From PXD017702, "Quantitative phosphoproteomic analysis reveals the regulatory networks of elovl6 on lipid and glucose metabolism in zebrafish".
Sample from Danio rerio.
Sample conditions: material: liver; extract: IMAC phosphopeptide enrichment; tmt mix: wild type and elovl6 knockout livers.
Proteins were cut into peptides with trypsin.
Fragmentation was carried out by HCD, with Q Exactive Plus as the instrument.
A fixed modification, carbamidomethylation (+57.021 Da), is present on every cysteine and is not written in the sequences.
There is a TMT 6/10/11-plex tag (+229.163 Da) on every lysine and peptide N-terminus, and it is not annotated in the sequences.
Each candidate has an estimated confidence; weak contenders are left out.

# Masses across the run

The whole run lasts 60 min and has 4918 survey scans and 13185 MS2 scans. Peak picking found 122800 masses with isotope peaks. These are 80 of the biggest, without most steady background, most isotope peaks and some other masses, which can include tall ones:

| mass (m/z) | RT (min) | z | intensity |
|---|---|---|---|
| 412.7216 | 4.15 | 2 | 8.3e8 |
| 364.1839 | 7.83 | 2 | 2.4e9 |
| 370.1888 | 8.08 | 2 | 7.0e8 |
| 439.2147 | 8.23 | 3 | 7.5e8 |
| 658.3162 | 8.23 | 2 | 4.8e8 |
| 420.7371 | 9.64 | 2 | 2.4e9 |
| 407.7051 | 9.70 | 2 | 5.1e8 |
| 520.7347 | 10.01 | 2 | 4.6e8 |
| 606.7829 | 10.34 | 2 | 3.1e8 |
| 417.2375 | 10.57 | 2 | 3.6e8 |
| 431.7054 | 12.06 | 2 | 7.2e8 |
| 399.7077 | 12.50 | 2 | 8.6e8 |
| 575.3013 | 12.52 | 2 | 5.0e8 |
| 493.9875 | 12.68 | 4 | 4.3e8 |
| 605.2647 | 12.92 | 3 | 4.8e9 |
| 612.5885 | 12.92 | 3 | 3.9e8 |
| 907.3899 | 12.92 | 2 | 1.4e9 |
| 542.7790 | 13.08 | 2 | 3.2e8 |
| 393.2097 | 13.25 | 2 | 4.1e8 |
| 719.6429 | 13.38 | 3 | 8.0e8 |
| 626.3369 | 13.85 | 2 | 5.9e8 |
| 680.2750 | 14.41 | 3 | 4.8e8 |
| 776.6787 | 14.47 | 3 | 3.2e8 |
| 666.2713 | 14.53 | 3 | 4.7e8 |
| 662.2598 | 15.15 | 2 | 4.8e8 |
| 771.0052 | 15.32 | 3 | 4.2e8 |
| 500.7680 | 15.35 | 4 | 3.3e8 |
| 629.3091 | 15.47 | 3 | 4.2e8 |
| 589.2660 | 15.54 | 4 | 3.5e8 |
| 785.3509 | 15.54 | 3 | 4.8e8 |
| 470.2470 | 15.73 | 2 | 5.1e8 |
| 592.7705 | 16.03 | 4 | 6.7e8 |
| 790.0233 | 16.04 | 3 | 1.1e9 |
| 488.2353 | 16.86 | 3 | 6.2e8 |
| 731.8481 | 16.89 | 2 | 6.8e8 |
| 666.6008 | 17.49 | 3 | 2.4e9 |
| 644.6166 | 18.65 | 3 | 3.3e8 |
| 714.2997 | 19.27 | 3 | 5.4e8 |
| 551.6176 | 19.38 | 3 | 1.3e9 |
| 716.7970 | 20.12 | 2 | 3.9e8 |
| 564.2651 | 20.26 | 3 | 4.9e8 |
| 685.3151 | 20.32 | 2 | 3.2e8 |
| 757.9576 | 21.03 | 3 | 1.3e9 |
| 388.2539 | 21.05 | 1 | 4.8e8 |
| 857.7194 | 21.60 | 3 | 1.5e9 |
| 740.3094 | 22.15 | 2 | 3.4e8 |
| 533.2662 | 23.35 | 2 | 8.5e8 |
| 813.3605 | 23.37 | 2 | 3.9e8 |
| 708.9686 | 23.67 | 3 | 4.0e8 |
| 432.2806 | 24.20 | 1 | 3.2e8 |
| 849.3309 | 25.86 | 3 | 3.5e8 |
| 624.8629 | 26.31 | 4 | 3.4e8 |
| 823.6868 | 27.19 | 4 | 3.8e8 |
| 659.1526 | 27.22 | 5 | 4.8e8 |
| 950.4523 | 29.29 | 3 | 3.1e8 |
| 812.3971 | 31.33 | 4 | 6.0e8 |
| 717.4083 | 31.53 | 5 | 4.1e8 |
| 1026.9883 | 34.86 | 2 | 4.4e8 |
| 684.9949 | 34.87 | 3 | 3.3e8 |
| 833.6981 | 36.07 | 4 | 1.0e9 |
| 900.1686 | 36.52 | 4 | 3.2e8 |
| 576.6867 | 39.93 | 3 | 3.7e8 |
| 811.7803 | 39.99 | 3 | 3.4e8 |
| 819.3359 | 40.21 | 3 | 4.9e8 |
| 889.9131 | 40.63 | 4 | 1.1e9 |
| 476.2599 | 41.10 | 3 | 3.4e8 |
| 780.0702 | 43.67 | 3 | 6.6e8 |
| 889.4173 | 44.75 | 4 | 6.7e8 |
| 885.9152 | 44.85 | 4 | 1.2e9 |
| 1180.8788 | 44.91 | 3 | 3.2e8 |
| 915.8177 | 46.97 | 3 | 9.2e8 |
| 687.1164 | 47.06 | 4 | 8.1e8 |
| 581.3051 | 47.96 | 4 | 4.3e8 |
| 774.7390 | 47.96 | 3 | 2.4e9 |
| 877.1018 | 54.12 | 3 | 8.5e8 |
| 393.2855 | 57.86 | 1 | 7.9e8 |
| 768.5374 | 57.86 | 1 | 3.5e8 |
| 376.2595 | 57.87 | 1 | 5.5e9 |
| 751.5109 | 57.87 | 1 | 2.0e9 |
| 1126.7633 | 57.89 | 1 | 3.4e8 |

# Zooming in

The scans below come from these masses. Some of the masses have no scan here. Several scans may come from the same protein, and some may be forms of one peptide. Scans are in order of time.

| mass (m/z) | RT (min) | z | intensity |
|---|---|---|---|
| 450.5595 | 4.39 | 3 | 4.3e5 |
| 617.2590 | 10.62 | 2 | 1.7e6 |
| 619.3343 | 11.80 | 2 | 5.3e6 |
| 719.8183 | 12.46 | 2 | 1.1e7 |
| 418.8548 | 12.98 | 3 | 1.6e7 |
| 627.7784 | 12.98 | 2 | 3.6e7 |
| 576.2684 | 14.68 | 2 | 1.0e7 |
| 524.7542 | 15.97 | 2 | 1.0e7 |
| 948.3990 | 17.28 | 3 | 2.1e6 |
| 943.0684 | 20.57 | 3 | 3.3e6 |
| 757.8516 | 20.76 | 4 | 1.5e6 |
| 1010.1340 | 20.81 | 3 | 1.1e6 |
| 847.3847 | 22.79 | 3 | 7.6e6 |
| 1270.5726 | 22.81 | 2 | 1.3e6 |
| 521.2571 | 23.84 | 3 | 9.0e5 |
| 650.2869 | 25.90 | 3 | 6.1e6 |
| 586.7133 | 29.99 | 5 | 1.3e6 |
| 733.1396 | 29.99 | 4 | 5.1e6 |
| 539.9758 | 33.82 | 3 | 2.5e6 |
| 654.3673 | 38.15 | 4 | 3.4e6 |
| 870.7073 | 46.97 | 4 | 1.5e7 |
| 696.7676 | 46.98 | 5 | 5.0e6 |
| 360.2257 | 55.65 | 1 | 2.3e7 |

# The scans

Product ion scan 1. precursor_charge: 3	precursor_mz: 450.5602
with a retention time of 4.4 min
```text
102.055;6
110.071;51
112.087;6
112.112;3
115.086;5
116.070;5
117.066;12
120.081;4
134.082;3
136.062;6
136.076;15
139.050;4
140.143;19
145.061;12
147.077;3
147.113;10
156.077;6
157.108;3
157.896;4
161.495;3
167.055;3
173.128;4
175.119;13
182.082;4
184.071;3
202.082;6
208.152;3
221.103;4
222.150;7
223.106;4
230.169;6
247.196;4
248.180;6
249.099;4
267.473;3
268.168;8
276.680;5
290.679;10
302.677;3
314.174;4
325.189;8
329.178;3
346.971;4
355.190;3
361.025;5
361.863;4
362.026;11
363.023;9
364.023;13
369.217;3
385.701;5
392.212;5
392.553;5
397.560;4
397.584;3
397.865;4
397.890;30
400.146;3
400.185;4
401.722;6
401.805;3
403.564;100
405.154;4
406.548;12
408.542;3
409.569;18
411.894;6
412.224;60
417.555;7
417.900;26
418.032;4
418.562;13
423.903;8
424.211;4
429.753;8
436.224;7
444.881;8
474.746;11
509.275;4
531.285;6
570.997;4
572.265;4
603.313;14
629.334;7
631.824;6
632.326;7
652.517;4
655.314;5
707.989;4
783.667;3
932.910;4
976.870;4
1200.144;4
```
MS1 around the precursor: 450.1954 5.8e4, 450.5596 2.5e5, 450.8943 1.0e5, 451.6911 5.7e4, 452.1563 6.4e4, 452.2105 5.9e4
What it could be: unidentified

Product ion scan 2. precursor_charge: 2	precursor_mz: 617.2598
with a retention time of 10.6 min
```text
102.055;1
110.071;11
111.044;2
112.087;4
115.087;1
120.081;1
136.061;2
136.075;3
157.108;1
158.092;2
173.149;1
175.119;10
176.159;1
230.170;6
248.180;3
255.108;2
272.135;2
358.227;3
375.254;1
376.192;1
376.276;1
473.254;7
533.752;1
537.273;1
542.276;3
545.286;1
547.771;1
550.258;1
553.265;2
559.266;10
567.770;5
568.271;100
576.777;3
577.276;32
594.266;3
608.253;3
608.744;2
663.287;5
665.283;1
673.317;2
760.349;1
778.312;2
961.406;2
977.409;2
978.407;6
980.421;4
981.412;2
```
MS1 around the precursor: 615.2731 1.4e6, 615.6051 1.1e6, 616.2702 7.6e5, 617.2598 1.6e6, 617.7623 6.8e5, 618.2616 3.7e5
What it could be: {"QDS(ph)MSSNR": "98%"}
Peak assignments: 175.119 y1 | 376.192 y3 | 594.266 y5 | 358.227 b1 | 473.254 b2 | 157.108 y1-H2O | 158.092 y1-NH3 | 272.135 y2-NH3 | 663.287 y6-H3PO4 | 778.312 y7-H3PO4 | 542.276 b3-H3PO4 | 673.317 b4-H3PO4 | 760.349 b5-H3PO4 | 568.271 precursor-H3PO4++ | 608.253 precursor-H2O++ | 608.744 precursor-NH3++ | 112.087 R-NH3 immonium | 230.170 intact tag

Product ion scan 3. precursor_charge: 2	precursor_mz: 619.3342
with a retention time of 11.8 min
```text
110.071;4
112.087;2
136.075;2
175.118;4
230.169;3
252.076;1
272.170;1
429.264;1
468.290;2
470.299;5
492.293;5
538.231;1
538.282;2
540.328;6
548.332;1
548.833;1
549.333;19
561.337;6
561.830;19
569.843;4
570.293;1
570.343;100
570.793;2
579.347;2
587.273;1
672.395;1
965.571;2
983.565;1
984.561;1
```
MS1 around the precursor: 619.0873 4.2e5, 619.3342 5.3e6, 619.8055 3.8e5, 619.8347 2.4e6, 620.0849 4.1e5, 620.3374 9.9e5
What it could be: {"AQSRPLT(ph)R": "50%", "none of these": "50%"}
Peak assignments: 175.118 y1 | 429.264 b2 | 672.395 b4 | 468.290 y4-H3PO4 | 965.571 b7-H3PO4 | 570.343 precursor-H3PO4++ | 112.087 R-NH3 immonium | 230.169 intact tag

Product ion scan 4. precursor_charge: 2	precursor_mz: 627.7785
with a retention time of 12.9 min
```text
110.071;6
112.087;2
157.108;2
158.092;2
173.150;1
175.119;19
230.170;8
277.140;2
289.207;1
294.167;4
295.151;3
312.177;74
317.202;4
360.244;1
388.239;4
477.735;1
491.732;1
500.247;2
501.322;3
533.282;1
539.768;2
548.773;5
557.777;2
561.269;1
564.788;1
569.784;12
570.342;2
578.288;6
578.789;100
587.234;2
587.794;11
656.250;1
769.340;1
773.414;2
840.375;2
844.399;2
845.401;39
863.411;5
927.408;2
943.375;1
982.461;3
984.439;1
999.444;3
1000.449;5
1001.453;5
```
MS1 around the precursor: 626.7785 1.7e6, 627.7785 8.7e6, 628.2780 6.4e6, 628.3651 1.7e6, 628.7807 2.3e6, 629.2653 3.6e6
What it could be: {"SALS(ph)CDHR": "99%"}
Peak assignments: 175.119 y1 | 312.177 y2 | 587.234 y4 | 317.202 b1 | 388.239 b2 | 501.322 b3 | 943.375 b6 | 157.108 y1-H2O | 158.092 y1-NH3 | 294.167 y2-H2O | 295.151 y2-NH3 | 656.250 y5-H3PO4 | 769.340 y6-H3PO4 | 840.375 y7-H3PO4 | 570.342 b4-H3PO4 | 845.401 b6-H3PO4 | 982.461 b7-H3PO4 | 491.732 b7-H3PO4++ | 289.207 a1 | 360.244 a2 | 578.789 precursor-H3PO4++ | 110.071 H immonium | 112.087 R-NH3 immonium | 230.170 intact tag

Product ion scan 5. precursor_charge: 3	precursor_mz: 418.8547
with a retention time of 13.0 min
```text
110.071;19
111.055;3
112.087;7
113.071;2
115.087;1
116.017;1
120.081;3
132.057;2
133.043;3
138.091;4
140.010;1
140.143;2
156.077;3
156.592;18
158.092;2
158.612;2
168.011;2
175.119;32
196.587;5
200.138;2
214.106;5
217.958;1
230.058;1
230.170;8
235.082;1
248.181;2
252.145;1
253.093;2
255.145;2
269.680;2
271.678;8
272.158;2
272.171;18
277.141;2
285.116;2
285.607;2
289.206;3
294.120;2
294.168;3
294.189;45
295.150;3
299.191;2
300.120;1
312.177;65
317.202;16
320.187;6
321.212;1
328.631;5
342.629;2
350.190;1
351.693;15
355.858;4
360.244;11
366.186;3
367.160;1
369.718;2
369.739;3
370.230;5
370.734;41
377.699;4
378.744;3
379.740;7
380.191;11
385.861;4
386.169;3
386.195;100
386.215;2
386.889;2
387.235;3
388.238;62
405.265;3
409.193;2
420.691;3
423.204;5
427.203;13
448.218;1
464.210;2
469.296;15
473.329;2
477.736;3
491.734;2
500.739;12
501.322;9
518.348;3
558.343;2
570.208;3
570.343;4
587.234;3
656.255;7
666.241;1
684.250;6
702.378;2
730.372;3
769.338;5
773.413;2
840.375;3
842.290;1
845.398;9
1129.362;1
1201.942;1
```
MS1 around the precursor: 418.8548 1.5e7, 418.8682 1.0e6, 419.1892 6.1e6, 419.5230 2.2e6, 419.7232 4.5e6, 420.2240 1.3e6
The same neutral mass as scan 4, at another charge and at about the same time. Shared peaks include that scan's b1, b2, b3, y1, y2 and y4.
What it could be: {"SALS(ph)CDHR": "99%"}
Peak assignments: 175.119 y1 | 312.177 y2 | 156.592 y2++ | 427.203 y3 | 214.106 y3++ | 587.234 y4 | 294.120 y4++ | 317.202 b1 | 388.238 b2 | 501.322 b3 | 158.092 y1-NH3 | 294.168 y2-H2O | 295.150 y2-NH3 | 409.193 y3-H2O | 570.208 y4-NH3 | 285.116 y4-H2O++ | 285.607 y4-NH3++ | 656.255 y5-H3PO4 | 328.631 y5-H3PO4++ | 769.338 y6-H3PO4 | 840.375 y7-H3PO4 | 420.691 y7-H3PO4++ | 370.230 b2-H2O | 570.343 b4-H3PO4 | 730.372 b5-H3PO4 | 845.398 b6-H3PO4 | 491.734 b7-H3PO4++ | 289.206 a1 | 360.244 a2 | 473.329 a3 | 386.195 precursor-H3PO4+++ | 253.093 DH internal | 110.071 H immonium | 112.087 R-NH3 immonium | 133.043 C(cam) immonium | 230.170 intact tag

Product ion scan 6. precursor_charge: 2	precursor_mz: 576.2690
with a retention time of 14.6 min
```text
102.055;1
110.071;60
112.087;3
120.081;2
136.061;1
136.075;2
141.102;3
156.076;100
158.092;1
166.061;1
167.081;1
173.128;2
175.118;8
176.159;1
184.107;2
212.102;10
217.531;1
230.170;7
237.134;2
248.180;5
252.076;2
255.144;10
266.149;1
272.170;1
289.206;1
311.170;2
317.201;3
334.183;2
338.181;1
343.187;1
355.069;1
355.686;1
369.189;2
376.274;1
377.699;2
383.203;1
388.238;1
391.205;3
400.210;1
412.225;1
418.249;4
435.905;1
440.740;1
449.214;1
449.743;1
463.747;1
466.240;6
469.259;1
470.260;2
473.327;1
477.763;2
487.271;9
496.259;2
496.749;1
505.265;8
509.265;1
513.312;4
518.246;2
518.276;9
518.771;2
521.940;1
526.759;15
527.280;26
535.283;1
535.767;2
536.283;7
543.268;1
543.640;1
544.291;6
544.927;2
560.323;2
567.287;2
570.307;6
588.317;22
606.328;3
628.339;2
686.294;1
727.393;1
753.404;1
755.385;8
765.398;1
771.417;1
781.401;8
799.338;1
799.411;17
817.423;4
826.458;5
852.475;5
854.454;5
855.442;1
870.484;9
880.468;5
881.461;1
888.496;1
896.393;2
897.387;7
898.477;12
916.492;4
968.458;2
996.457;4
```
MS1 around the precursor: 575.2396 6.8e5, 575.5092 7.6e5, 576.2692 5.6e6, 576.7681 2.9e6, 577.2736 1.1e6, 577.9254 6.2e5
What it could be: {"STS(ph)TPNVH": "95%"}
Peak assignments: 156.076 y1 | 255.144 y2 | 369.189 y3 | 466.240 y4 | 567.287 y5 | 317.201 b1 | 418.249 b2 | 686.294 b4 | 897.387 b6 | 996.457 b7 | 237.134 y2-H2O | 449.214 y4-NH3 | 487.271 b3-H3PO4 | 588.317 b4-H3PO4 | 799.411 b6-H3PO4 | 898.477 b7-H3PO4 | 289.206 a1 | 968.458 a7 | 527.280 precursor-H3PO4++ | 184.107 PN-CO internal | 212.102 PN internal | 311.170 PNV internal | 110.071 H immonium | 230.170 intact tag

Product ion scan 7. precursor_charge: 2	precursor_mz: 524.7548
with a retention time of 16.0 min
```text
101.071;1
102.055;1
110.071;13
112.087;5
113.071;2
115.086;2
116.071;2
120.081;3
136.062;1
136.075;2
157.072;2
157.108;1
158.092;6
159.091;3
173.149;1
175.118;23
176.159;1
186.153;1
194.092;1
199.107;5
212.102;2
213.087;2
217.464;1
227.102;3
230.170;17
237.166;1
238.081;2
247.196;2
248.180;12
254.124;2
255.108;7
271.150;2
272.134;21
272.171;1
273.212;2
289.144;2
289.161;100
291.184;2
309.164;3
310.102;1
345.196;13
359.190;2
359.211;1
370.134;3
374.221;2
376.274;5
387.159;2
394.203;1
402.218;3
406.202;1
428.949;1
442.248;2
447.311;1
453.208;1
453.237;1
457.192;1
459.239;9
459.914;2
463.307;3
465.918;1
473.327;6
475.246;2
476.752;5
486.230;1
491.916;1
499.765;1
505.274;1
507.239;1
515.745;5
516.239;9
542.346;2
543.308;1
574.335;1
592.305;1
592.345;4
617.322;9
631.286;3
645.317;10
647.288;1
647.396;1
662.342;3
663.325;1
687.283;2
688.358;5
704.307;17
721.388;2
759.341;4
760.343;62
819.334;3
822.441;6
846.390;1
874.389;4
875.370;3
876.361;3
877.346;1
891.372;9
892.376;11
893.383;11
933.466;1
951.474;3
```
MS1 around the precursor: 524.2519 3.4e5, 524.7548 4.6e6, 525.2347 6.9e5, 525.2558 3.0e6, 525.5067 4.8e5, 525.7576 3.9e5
What it could be: {"DGGWDNR": "99%"}
Peak assignments: 175.118 y1 | 289.161 y2 | 647.288 y5 | 704.307 y6 | 345.196 b1 | 402.218 b2 | 459.239 b3 | 645.317 b4 | 760.343 b5 | 874.389 b6 | 157.108 y1-H2O | 158.092 y1-NH3 | 271.150 y2-H2O | 272.134 y2-NH3 | 387.159 y3-NH3 | 687.283 y6-NH3 | 374.221 a2 | 617.322 a4 | 846.390 a6 | 515.745 precursor-H2O++ | 516.239 precursor-NH3++ | 112.087 R-NH3 immonium | 159.091 W immonium | 230.170 intact tag

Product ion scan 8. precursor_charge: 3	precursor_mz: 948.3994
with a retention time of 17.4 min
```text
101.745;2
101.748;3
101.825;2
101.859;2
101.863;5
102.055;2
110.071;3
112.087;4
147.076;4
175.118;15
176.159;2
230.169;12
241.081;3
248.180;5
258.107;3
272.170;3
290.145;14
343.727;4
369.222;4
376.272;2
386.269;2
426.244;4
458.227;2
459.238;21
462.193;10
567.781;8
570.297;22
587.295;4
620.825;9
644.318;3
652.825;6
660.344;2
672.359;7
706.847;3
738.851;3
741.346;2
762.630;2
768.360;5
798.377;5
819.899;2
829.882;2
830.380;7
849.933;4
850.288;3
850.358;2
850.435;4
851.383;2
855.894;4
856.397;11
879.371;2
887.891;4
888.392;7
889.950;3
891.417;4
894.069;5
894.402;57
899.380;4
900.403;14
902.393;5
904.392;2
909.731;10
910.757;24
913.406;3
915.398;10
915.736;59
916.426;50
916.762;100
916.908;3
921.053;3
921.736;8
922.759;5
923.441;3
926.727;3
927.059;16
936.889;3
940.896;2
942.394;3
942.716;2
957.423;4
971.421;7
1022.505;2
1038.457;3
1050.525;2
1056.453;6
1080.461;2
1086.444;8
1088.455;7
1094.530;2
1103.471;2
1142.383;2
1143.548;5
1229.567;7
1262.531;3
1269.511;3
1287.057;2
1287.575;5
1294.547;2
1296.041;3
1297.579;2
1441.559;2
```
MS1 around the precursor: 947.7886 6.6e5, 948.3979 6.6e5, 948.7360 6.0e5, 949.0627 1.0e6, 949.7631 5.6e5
What it could be: {"GGDQGPDDDNS(ph)GDKDM(ox)DGSGPPR": "99%"}
Peak assignments: 175.118 y1 | 272.170 y2 | 369.222 y3 | 426.244 y4 | 570.297 y6 | 652.825 y10++ | 738.851 y12++ | 879.371 y14++ | 936.889 y15++ | 459.238 b3 | 587.295 b4 | 644.318 b5 | 856.397 b7 | 971.421 b8 | 1086.444 b9 | 768.360 y8-CH4SO | 620.825 y10-CH4SO++ | 706.847 y12-CH4SO++ | 830.380 y14-H3PO4++ | 887.891 y15-H3PO4++ | 1269.511 b11-H3PO4 | 1441.559 b13-H3PO4 | 957.423 b15-H3PO4++ | 1088.455 b17-H3PO4++ | 915.736 precursor-H3PO4+++ | 927.059 precursor-CH4SO+++ | 942.394 precursor-H2O+++ | 942.716 precursor-NH3+++ | 112.087 R-NH3 immonium | 230.169 intact tag | 888.392 y15-H3PO4++ isotope

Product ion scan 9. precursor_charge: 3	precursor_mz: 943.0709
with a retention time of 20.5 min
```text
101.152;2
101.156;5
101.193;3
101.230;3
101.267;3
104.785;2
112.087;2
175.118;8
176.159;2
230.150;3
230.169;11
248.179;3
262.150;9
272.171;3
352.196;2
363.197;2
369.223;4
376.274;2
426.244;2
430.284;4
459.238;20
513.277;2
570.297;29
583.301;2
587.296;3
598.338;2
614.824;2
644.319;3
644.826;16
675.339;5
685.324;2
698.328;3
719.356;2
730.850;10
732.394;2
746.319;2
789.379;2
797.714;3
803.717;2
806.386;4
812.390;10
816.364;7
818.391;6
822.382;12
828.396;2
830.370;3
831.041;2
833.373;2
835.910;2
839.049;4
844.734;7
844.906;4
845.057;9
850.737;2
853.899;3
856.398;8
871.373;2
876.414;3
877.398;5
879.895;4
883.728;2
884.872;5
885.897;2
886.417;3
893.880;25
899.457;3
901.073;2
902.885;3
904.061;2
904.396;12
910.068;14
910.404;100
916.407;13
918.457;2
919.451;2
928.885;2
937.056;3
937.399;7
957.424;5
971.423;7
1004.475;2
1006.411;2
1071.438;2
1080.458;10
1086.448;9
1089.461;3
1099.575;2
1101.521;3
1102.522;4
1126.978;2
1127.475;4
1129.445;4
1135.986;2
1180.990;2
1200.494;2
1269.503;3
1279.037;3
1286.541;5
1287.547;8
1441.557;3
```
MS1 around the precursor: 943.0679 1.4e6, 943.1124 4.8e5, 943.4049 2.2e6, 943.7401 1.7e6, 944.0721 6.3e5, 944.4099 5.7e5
Relative to scan 8, the neutral mass is about 15.99 Da lighter. Recurring here: scan 8's b7, b8, b9, y1, y2, y3, y4 and y6. Moved by the same mass, divided by the ion's charge: scan 8's y10++ to 644.826, y12++ to 730.850, y14++ to 871.373, y15++ to 928.885.
What it could be: {"GGDQGPDDDNS(ph)GDKDMDGSGPPR": "99%"}
Peak assignments: 175.118 y1 | 272.171 y2 | 369.223 y3 | 426.244 y4 | 513.277 y5 | 570.297 y6 | 685.324 y7 | 816.364 y8 | 644.826 y10++ | 730.850 y12++ | 871.373 y14++ | 928.885 y15++ | 459.238 b3 | 587.296 b4 | 644.319 b5 | 856.398 b7 | 971.423 b8 | 1086.448 b9 | 1200.494 b10 | 1006.411 b15++ | 1129.445 b17++ | 352.196 y3-NH3 | 822.382 y14-H3PO4++ | 879.895 y15-H3PO4++ | 1135.986 y20-H3PO4++ | 1269.503 b11-H3PO4 | 1441.557 b13-H3PO4 | 957.424 b15-H3PO4++ | 1080.458 b17-H3PO4++ | 1180.990 b20-H3PO4++ | 910.404 precursor-H3PO4+++ | 937.056 precursor-H2O+++ | 719.356 DKDM internal | 112.087 R-NH3 immonium | 230.169 intact tag

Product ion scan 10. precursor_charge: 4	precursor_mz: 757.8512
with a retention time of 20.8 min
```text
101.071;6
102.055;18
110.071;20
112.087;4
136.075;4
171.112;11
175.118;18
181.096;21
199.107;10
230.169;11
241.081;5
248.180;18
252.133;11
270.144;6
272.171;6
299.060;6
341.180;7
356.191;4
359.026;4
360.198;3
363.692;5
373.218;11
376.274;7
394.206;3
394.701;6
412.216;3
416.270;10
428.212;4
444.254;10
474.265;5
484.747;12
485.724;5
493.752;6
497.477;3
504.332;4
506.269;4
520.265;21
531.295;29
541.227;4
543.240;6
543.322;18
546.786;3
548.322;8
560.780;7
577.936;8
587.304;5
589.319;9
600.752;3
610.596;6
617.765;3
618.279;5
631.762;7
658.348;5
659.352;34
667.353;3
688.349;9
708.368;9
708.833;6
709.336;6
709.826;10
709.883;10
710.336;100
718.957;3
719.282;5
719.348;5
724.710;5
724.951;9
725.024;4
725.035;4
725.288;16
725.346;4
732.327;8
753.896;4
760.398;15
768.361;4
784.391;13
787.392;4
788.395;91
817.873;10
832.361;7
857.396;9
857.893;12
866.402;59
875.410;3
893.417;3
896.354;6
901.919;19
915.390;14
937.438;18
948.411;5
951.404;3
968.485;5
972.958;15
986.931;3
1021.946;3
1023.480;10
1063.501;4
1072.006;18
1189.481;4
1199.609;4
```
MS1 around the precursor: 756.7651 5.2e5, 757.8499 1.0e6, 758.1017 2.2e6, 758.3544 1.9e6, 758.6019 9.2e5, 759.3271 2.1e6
What it could be: {"SVDQEPTAAAPPHRDETDGS(ph)DVAPTR": "95%"}
Peak assignments: 175.118 y1 | 373.218 y3 | 444.254 y4 | 543.322 y5 | 658.348 y6 | 915.390 y16++ | 610.596 y16+++ | 1021.946 y19++ | 416.270 b2 | 531.295 b3 | 659.352 b4 | 788.395 b5 | 1199.609 b10 | 356.191 y3-NH3 | 784.391 y8-H3PO4 | 817.873 y15-H3PO4++ | 866.402 y16-H3PO4++ | 901.919 y17-H3PO4++ | 937.438 y18-H3PO4++ | 972.958 y19-H3PO4++ | 1023.480 y20-H3PO4++ | 1072.006 y21-H3PO4++ | 968.485 b7-H2O | 760.398 a5 | 171.112 VA internal | 181.096 PT-H2O internal | 199.107 PT internal | 252.133 PTA-H2O internal | 270.144 PTA internal | 341.180 PTAA internal | 412.216 PTAAA internal | 101.071 Q immonium | 102.055 E immonium | 110.071 H immonium | 112.087 R-NH3 immonium | 230.169 intact tag

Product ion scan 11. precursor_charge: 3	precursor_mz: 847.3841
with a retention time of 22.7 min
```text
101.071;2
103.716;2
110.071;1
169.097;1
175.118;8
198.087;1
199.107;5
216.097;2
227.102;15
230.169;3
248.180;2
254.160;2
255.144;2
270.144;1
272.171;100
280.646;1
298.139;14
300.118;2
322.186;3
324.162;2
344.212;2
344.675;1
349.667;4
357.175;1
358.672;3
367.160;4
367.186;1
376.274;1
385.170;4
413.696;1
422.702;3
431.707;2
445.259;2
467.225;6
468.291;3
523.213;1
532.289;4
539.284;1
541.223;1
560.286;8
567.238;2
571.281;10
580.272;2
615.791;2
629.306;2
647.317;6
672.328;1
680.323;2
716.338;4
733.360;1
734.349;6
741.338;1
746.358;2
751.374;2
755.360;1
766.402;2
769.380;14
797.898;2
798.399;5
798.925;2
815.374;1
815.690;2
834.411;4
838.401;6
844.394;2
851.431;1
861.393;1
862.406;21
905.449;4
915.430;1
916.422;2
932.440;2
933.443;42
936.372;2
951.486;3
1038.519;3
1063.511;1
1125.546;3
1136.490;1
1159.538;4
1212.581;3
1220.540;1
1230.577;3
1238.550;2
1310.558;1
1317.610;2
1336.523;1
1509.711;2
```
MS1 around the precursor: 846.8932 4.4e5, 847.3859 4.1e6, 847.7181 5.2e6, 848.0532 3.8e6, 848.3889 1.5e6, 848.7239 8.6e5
What it could be: {"NTDSSQAPEASSSLS(ph)PTPSDPR": "99%"}
Peak assignments: 175.118 y1 | 272.171 y2 | 571.281 y5 | 672.328 y6 | 769.380 y7 | 936.372 y8 | 1136.490 y10 | 1310.558 y12 | 344.212 b1 | 445.259 b2 | 560.286 b3 | 647.317 b4 | 734.349 b5 | 862.406 b6 | 933.443 b7 | 1159.538 b9 | 1230.577 b10 | 1317.610 b11 | 254.160 y2-H2O | 255.144 y2-NH3 | 751.374 y7-H2O | 838.401 y8-H3PO4 | 951.486 y9-H3PO4 | 1038.519 y10-H3PO4 | 1125.546 y11-H3PO4 | 1509.711 y15-H3PO4 | 755.360 y15-H3PO4++ | 629.306 b4-H2O | 716.338 b5-H2O | 844.394 b6-H2O | 915.430 b7-H2O | 916.422 b7-NH3 | 532.289 a3 | 834.411 a6 | 905.449 a7 | 169.097 AP internal | 198.087 SQ-H2O internal | 199.107 PT internal | 216.097 SQ internal | 227.102 PE internal | 298.139 APE internal | 300.118 PSD internal | 385.170 PEAS internal | 101.071 Q immonium | 230.169 intact tag

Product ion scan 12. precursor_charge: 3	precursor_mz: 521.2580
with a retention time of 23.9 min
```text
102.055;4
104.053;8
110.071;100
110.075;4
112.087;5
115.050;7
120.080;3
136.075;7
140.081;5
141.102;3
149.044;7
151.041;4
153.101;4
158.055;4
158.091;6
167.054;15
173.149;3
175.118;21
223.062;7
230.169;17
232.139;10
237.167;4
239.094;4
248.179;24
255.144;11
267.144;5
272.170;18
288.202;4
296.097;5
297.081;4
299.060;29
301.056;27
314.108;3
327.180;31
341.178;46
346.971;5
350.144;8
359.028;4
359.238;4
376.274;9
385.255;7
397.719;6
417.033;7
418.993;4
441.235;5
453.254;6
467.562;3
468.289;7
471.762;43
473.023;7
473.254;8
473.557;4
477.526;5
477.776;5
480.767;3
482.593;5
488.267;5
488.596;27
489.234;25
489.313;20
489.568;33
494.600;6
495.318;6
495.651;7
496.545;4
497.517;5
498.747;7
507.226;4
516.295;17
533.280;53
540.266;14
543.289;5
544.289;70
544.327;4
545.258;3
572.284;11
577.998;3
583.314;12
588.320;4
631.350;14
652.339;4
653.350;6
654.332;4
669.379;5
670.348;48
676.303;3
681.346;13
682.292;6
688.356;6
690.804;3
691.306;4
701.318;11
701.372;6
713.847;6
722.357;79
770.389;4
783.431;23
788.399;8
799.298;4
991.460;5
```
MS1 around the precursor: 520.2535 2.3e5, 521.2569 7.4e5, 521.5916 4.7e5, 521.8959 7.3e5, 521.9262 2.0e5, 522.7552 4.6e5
What it could be: {"EGGAHLSDT(ph)LPR": "98%"}
Peak assignments: 175.118 y1 | 272.170 y2 | 385.255 y3 | 545.258 y9++ | 473.254 b3 | 544.289 b4 | 681.346 b5 | 341.178 b5++ | 397.719 b6++ | 441.235 b7++ | 498.747 b8++ | 158.091 y1-NH3 | 255.144 y2-NH3 | 468.289 y4-H3PO4 | 583.314 y5-H3PO4 | 670.348 y6-H3PO4 | 783.431 y7-H3PO4 | 540.266 b9-H3PO4++ | 516.295 a4 | 653.350 a5 | 488.596 precursor-H3PO4+++ | 102.055 E immonium | 110.071 H immonium | 112.087 R-NH3 immonium | 230.169 intact tag

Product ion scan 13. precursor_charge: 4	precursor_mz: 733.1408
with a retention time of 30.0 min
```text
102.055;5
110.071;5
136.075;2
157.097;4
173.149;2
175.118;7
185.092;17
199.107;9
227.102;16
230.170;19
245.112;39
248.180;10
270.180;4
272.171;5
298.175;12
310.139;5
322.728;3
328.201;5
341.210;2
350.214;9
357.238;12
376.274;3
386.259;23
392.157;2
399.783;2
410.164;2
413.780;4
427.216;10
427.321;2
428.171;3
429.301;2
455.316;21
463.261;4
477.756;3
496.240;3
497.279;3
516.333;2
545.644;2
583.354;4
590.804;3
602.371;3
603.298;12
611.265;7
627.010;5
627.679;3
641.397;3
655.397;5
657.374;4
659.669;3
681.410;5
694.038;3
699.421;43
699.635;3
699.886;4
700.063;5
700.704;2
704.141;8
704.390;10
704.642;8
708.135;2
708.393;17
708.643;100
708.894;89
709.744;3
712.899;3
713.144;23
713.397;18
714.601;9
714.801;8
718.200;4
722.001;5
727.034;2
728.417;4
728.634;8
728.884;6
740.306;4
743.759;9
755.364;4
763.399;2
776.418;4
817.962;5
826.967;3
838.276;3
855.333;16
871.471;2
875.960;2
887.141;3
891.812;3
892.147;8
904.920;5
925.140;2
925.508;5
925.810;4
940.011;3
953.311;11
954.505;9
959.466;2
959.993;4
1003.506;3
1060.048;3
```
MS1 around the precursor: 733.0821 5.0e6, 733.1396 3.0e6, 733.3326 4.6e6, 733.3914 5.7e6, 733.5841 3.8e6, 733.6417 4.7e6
What it could be: {"KGS(ph)ISSLSGKEELQDYHQR": "90%"}
Peak assignments: 175.118 y1 | 603.298 y4 | 959.466 y7 | 959.993 y14++ | 1003.506 y15++ | 1060.048 y16++ | 322.728 b2++ | 776.418 b15+++ | 357.238 b3-H3PO4++ | 413.780 b4-H3PO4++ | 497.279 b5-H2O++ | 708.643 precursor-H3PO4++++ | 728.634 precursor-H2O++++ | 728.884 precursor-NH3++++ | 102.055 E immonium | 110.071 H immonium | 136.075 Y immonium | 230.170 intact tag | 708.894 precursor-H3PO4++++ isotope

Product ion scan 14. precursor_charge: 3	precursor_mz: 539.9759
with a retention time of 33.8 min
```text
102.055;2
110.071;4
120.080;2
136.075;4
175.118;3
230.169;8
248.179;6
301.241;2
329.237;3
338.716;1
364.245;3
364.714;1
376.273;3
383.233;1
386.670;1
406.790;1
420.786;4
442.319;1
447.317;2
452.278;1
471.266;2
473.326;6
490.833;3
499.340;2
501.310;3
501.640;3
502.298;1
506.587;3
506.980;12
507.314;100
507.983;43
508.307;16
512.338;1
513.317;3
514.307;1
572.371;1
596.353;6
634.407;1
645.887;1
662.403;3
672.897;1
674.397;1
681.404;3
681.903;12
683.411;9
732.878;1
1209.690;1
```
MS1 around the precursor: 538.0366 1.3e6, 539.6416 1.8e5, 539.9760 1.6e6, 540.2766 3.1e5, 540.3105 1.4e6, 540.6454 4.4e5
What it could be: {"VLGYIS(ph)SGKR": "60%", "VLGYISS(ph)GKR": "5%", "none of these": "35%"}
Peak assignments for the leading candidate: 175.118 y1 | 338.716 y4++ | 329.237 b1 | 442.319 b2 | 499.340 b3 | 662.403 b4 | 572.371 y3-NH3 | 596.353 y9-H3PO4++ | 301.241 a1 | 634.407 a4 | 507.314 precursor-H3PO4+++ | 136.075 Y immonium | 230.169 intact tag

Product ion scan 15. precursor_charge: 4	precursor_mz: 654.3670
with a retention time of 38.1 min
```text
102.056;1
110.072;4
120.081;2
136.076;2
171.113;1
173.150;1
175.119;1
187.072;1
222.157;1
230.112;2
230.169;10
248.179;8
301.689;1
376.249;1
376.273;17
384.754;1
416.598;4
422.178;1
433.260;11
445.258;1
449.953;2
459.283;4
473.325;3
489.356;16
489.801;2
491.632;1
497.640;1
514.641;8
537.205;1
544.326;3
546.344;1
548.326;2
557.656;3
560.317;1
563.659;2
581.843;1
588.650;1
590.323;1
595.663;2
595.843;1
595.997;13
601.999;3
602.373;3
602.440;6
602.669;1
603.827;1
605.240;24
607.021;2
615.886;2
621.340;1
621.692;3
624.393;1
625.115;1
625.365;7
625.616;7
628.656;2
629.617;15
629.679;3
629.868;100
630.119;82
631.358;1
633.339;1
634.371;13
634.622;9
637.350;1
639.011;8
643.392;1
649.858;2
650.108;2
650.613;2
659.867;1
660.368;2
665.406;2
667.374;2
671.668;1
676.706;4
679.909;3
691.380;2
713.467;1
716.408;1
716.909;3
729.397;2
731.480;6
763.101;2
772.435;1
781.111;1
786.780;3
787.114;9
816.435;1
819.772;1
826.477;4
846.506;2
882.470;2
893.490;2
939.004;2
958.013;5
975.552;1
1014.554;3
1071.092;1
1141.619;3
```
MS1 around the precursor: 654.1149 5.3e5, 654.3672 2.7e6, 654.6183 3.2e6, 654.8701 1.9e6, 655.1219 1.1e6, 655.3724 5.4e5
What it could be: {"YKDIIRQPS(ph)EDEIIK": "99%"}
Peak assignments: 376.273 y1 | 489.356 y2 | 602.440 y3 | 731.480 y4 | 846.506 y5 | 975.552 y6 | 433.260 b3++ | 489.801 b4++ | 546.344 b5++ | 624.393 b6++ | 416.598 b6+++ | 459.283 b7+++ | 491.632 b8+++ | 628.656 b11+++ | 671.668 b12+++ | 713.467 y4-H2O | 1141.619 y8-H3PO4 | 826.477 y12-H3PO4++ | 679.909 b7-NH3++ | 893.490 b11-H3PO4++ | 958.013 b12-H3PO4++ | 1014.554 b13-H3PO4++ | 1071.092 b14-H3PO4++ | 629.868 precursor-H3PO4++++ | 649.858 precursor-H2O++++ | 650.108 precursor-NH3++++ | 102.056 E immonium | 136.076 Y immonium | 230.169 intact tag | 630.119 precursor-H3PO4++++ isotope

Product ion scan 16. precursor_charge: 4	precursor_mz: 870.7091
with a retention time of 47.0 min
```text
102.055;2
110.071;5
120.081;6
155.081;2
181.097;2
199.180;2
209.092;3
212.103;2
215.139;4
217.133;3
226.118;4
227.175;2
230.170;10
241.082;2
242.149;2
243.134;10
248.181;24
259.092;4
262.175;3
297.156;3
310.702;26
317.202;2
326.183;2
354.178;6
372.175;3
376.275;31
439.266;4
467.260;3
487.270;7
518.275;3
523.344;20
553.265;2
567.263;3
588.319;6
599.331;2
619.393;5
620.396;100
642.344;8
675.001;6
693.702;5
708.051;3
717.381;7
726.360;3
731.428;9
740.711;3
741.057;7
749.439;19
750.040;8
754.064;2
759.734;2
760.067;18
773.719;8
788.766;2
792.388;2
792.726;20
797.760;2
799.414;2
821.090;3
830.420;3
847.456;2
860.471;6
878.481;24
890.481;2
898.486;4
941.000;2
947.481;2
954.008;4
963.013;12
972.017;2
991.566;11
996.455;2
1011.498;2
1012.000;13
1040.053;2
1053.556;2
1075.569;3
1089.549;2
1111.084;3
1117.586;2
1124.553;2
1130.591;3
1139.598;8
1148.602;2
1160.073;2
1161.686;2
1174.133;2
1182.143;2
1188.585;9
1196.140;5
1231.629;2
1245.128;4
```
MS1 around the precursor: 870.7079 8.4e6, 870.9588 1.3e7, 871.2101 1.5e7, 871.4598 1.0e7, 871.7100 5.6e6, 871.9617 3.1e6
What it could be: {"HRSTSTPNVHM(ox)VSTLEPGAAGLLEEPFK": "90%"}
Peak assignments: 376.275 y1 | 523.344 y2 | 262.175 y2++ | 620.396 y3 | 310.702 y3++ | 749.439 y4 | 878.481 y5 | 991.566 y6 | 947.481 b15++ | 1012.000 b16++ | 675.001 b16+++ | 726.360 b18+++ | 1124.553 b19++ | 750.040 b19+++ | 1160.073 b20++ | 773.719 b20+++ | 1188.585 b21++ | 792.726 b21+++ | 1245.128 b22++ | 830.420 b22+++ | 731.428 y4-H2O | 860.471 y5-H2O | 487.270 y6-H2O++ | 155.081 PG internal | 372.175 LEE internal | 102.055 E immonium | 110.071 H immonium | 120.081 F immonium

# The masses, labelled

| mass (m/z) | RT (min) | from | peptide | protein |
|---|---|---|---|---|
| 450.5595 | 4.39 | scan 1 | unassigned | - |
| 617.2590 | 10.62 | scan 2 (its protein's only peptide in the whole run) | QDS(ph)MSSNR | snx33 (rests on one peptide) |
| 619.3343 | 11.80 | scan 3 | AQSRPLT(ph)R (only a guess) | phldb2b, if the peptide is right |
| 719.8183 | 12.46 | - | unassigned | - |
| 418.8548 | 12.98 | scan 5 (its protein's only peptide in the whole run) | SALS(ph)CDHR | palmdb (rests on one peptide) |
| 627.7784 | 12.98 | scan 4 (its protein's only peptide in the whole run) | SALS(ph)CDHR | palmdb (rests on one peptide) |
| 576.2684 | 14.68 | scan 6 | STS(ph)TPNVH | araf |
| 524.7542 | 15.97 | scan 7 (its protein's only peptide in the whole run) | DGGWDNR | cfhl4 (rests on one peptide) |
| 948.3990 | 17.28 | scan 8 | GGDQGPDDDNS(ph)GDKDM(ox)DGSGPPR | zc3h4 |
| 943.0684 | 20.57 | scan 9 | GGDQGPDDDNS(ph)GDKDMDGSGPPR | zc3h4 |
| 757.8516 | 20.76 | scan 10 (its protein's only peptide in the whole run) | SVDQEPTAAAPPHRDETDGS(ph)DVAPTR | fam114a2 (rests on one peptide) |
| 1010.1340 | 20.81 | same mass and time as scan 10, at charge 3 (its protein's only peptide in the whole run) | SVDQEPTAAAPPHRDETDGS(ph)DVAPTR | fam114a2 (rests on one peptide) |
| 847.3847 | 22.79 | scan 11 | NTDSSQAPEASSSLS(ph)PTPSDPR | zc3h4 |
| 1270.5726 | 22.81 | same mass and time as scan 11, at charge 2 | NTDSSQAPEASSSLS(ph)PTPSDPR | zc3h4 |
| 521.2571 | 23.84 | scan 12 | EGGAHLSDT(ph)LPR | phldb2b |
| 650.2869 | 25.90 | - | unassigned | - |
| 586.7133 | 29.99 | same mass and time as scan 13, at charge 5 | KGS(ph)ISSLSGKEELQDYHQR | phldb2b |
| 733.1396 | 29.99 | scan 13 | KGS(ph)ISSLSGKEELQDYHQR | phldb2b |
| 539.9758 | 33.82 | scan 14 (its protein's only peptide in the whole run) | VLGYIS(ph)SGKR (uncertain) | aldh2.1, if the peptide is right (rests on one peptide) |
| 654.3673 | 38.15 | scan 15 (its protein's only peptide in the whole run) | YKDIIRQPS(ph)EDEIIK | pea15 (rests on one peptide) |
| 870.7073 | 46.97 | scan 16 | HRSTSTPNVHM(ox)VSTLEPGAAGLLEEPFK | araf |
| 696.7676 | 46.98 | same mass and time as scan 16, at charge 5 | HRSTSTPNVHM(ox)VSTLEPGAAGLLEEPFK | araf |
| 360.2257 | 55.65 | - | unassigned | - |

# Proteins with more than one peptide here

- Scans 6 and 16: 2 peptides of non-specific serine/threonine protein kinase (araf, Q5M7Y2). These scans cover residues 215-242 of its 604 residues.
- Scans 8, 9 and 11: 2 peptides of Zinc finger CCCH domain-containing protein 4 (zc3h4, E7FGZ9). These scans cover residues 329-351 and 872-893 of its 1340 residues.
- Scans 12 and 13: 2 peptides of Pleckstrin homology-like domain family B member 1 (phldb2b, A0A8M9PXY1). These scans cover residues 526-544 and 1103-1114 of its 1471 residues. Scan 3 may belong here too.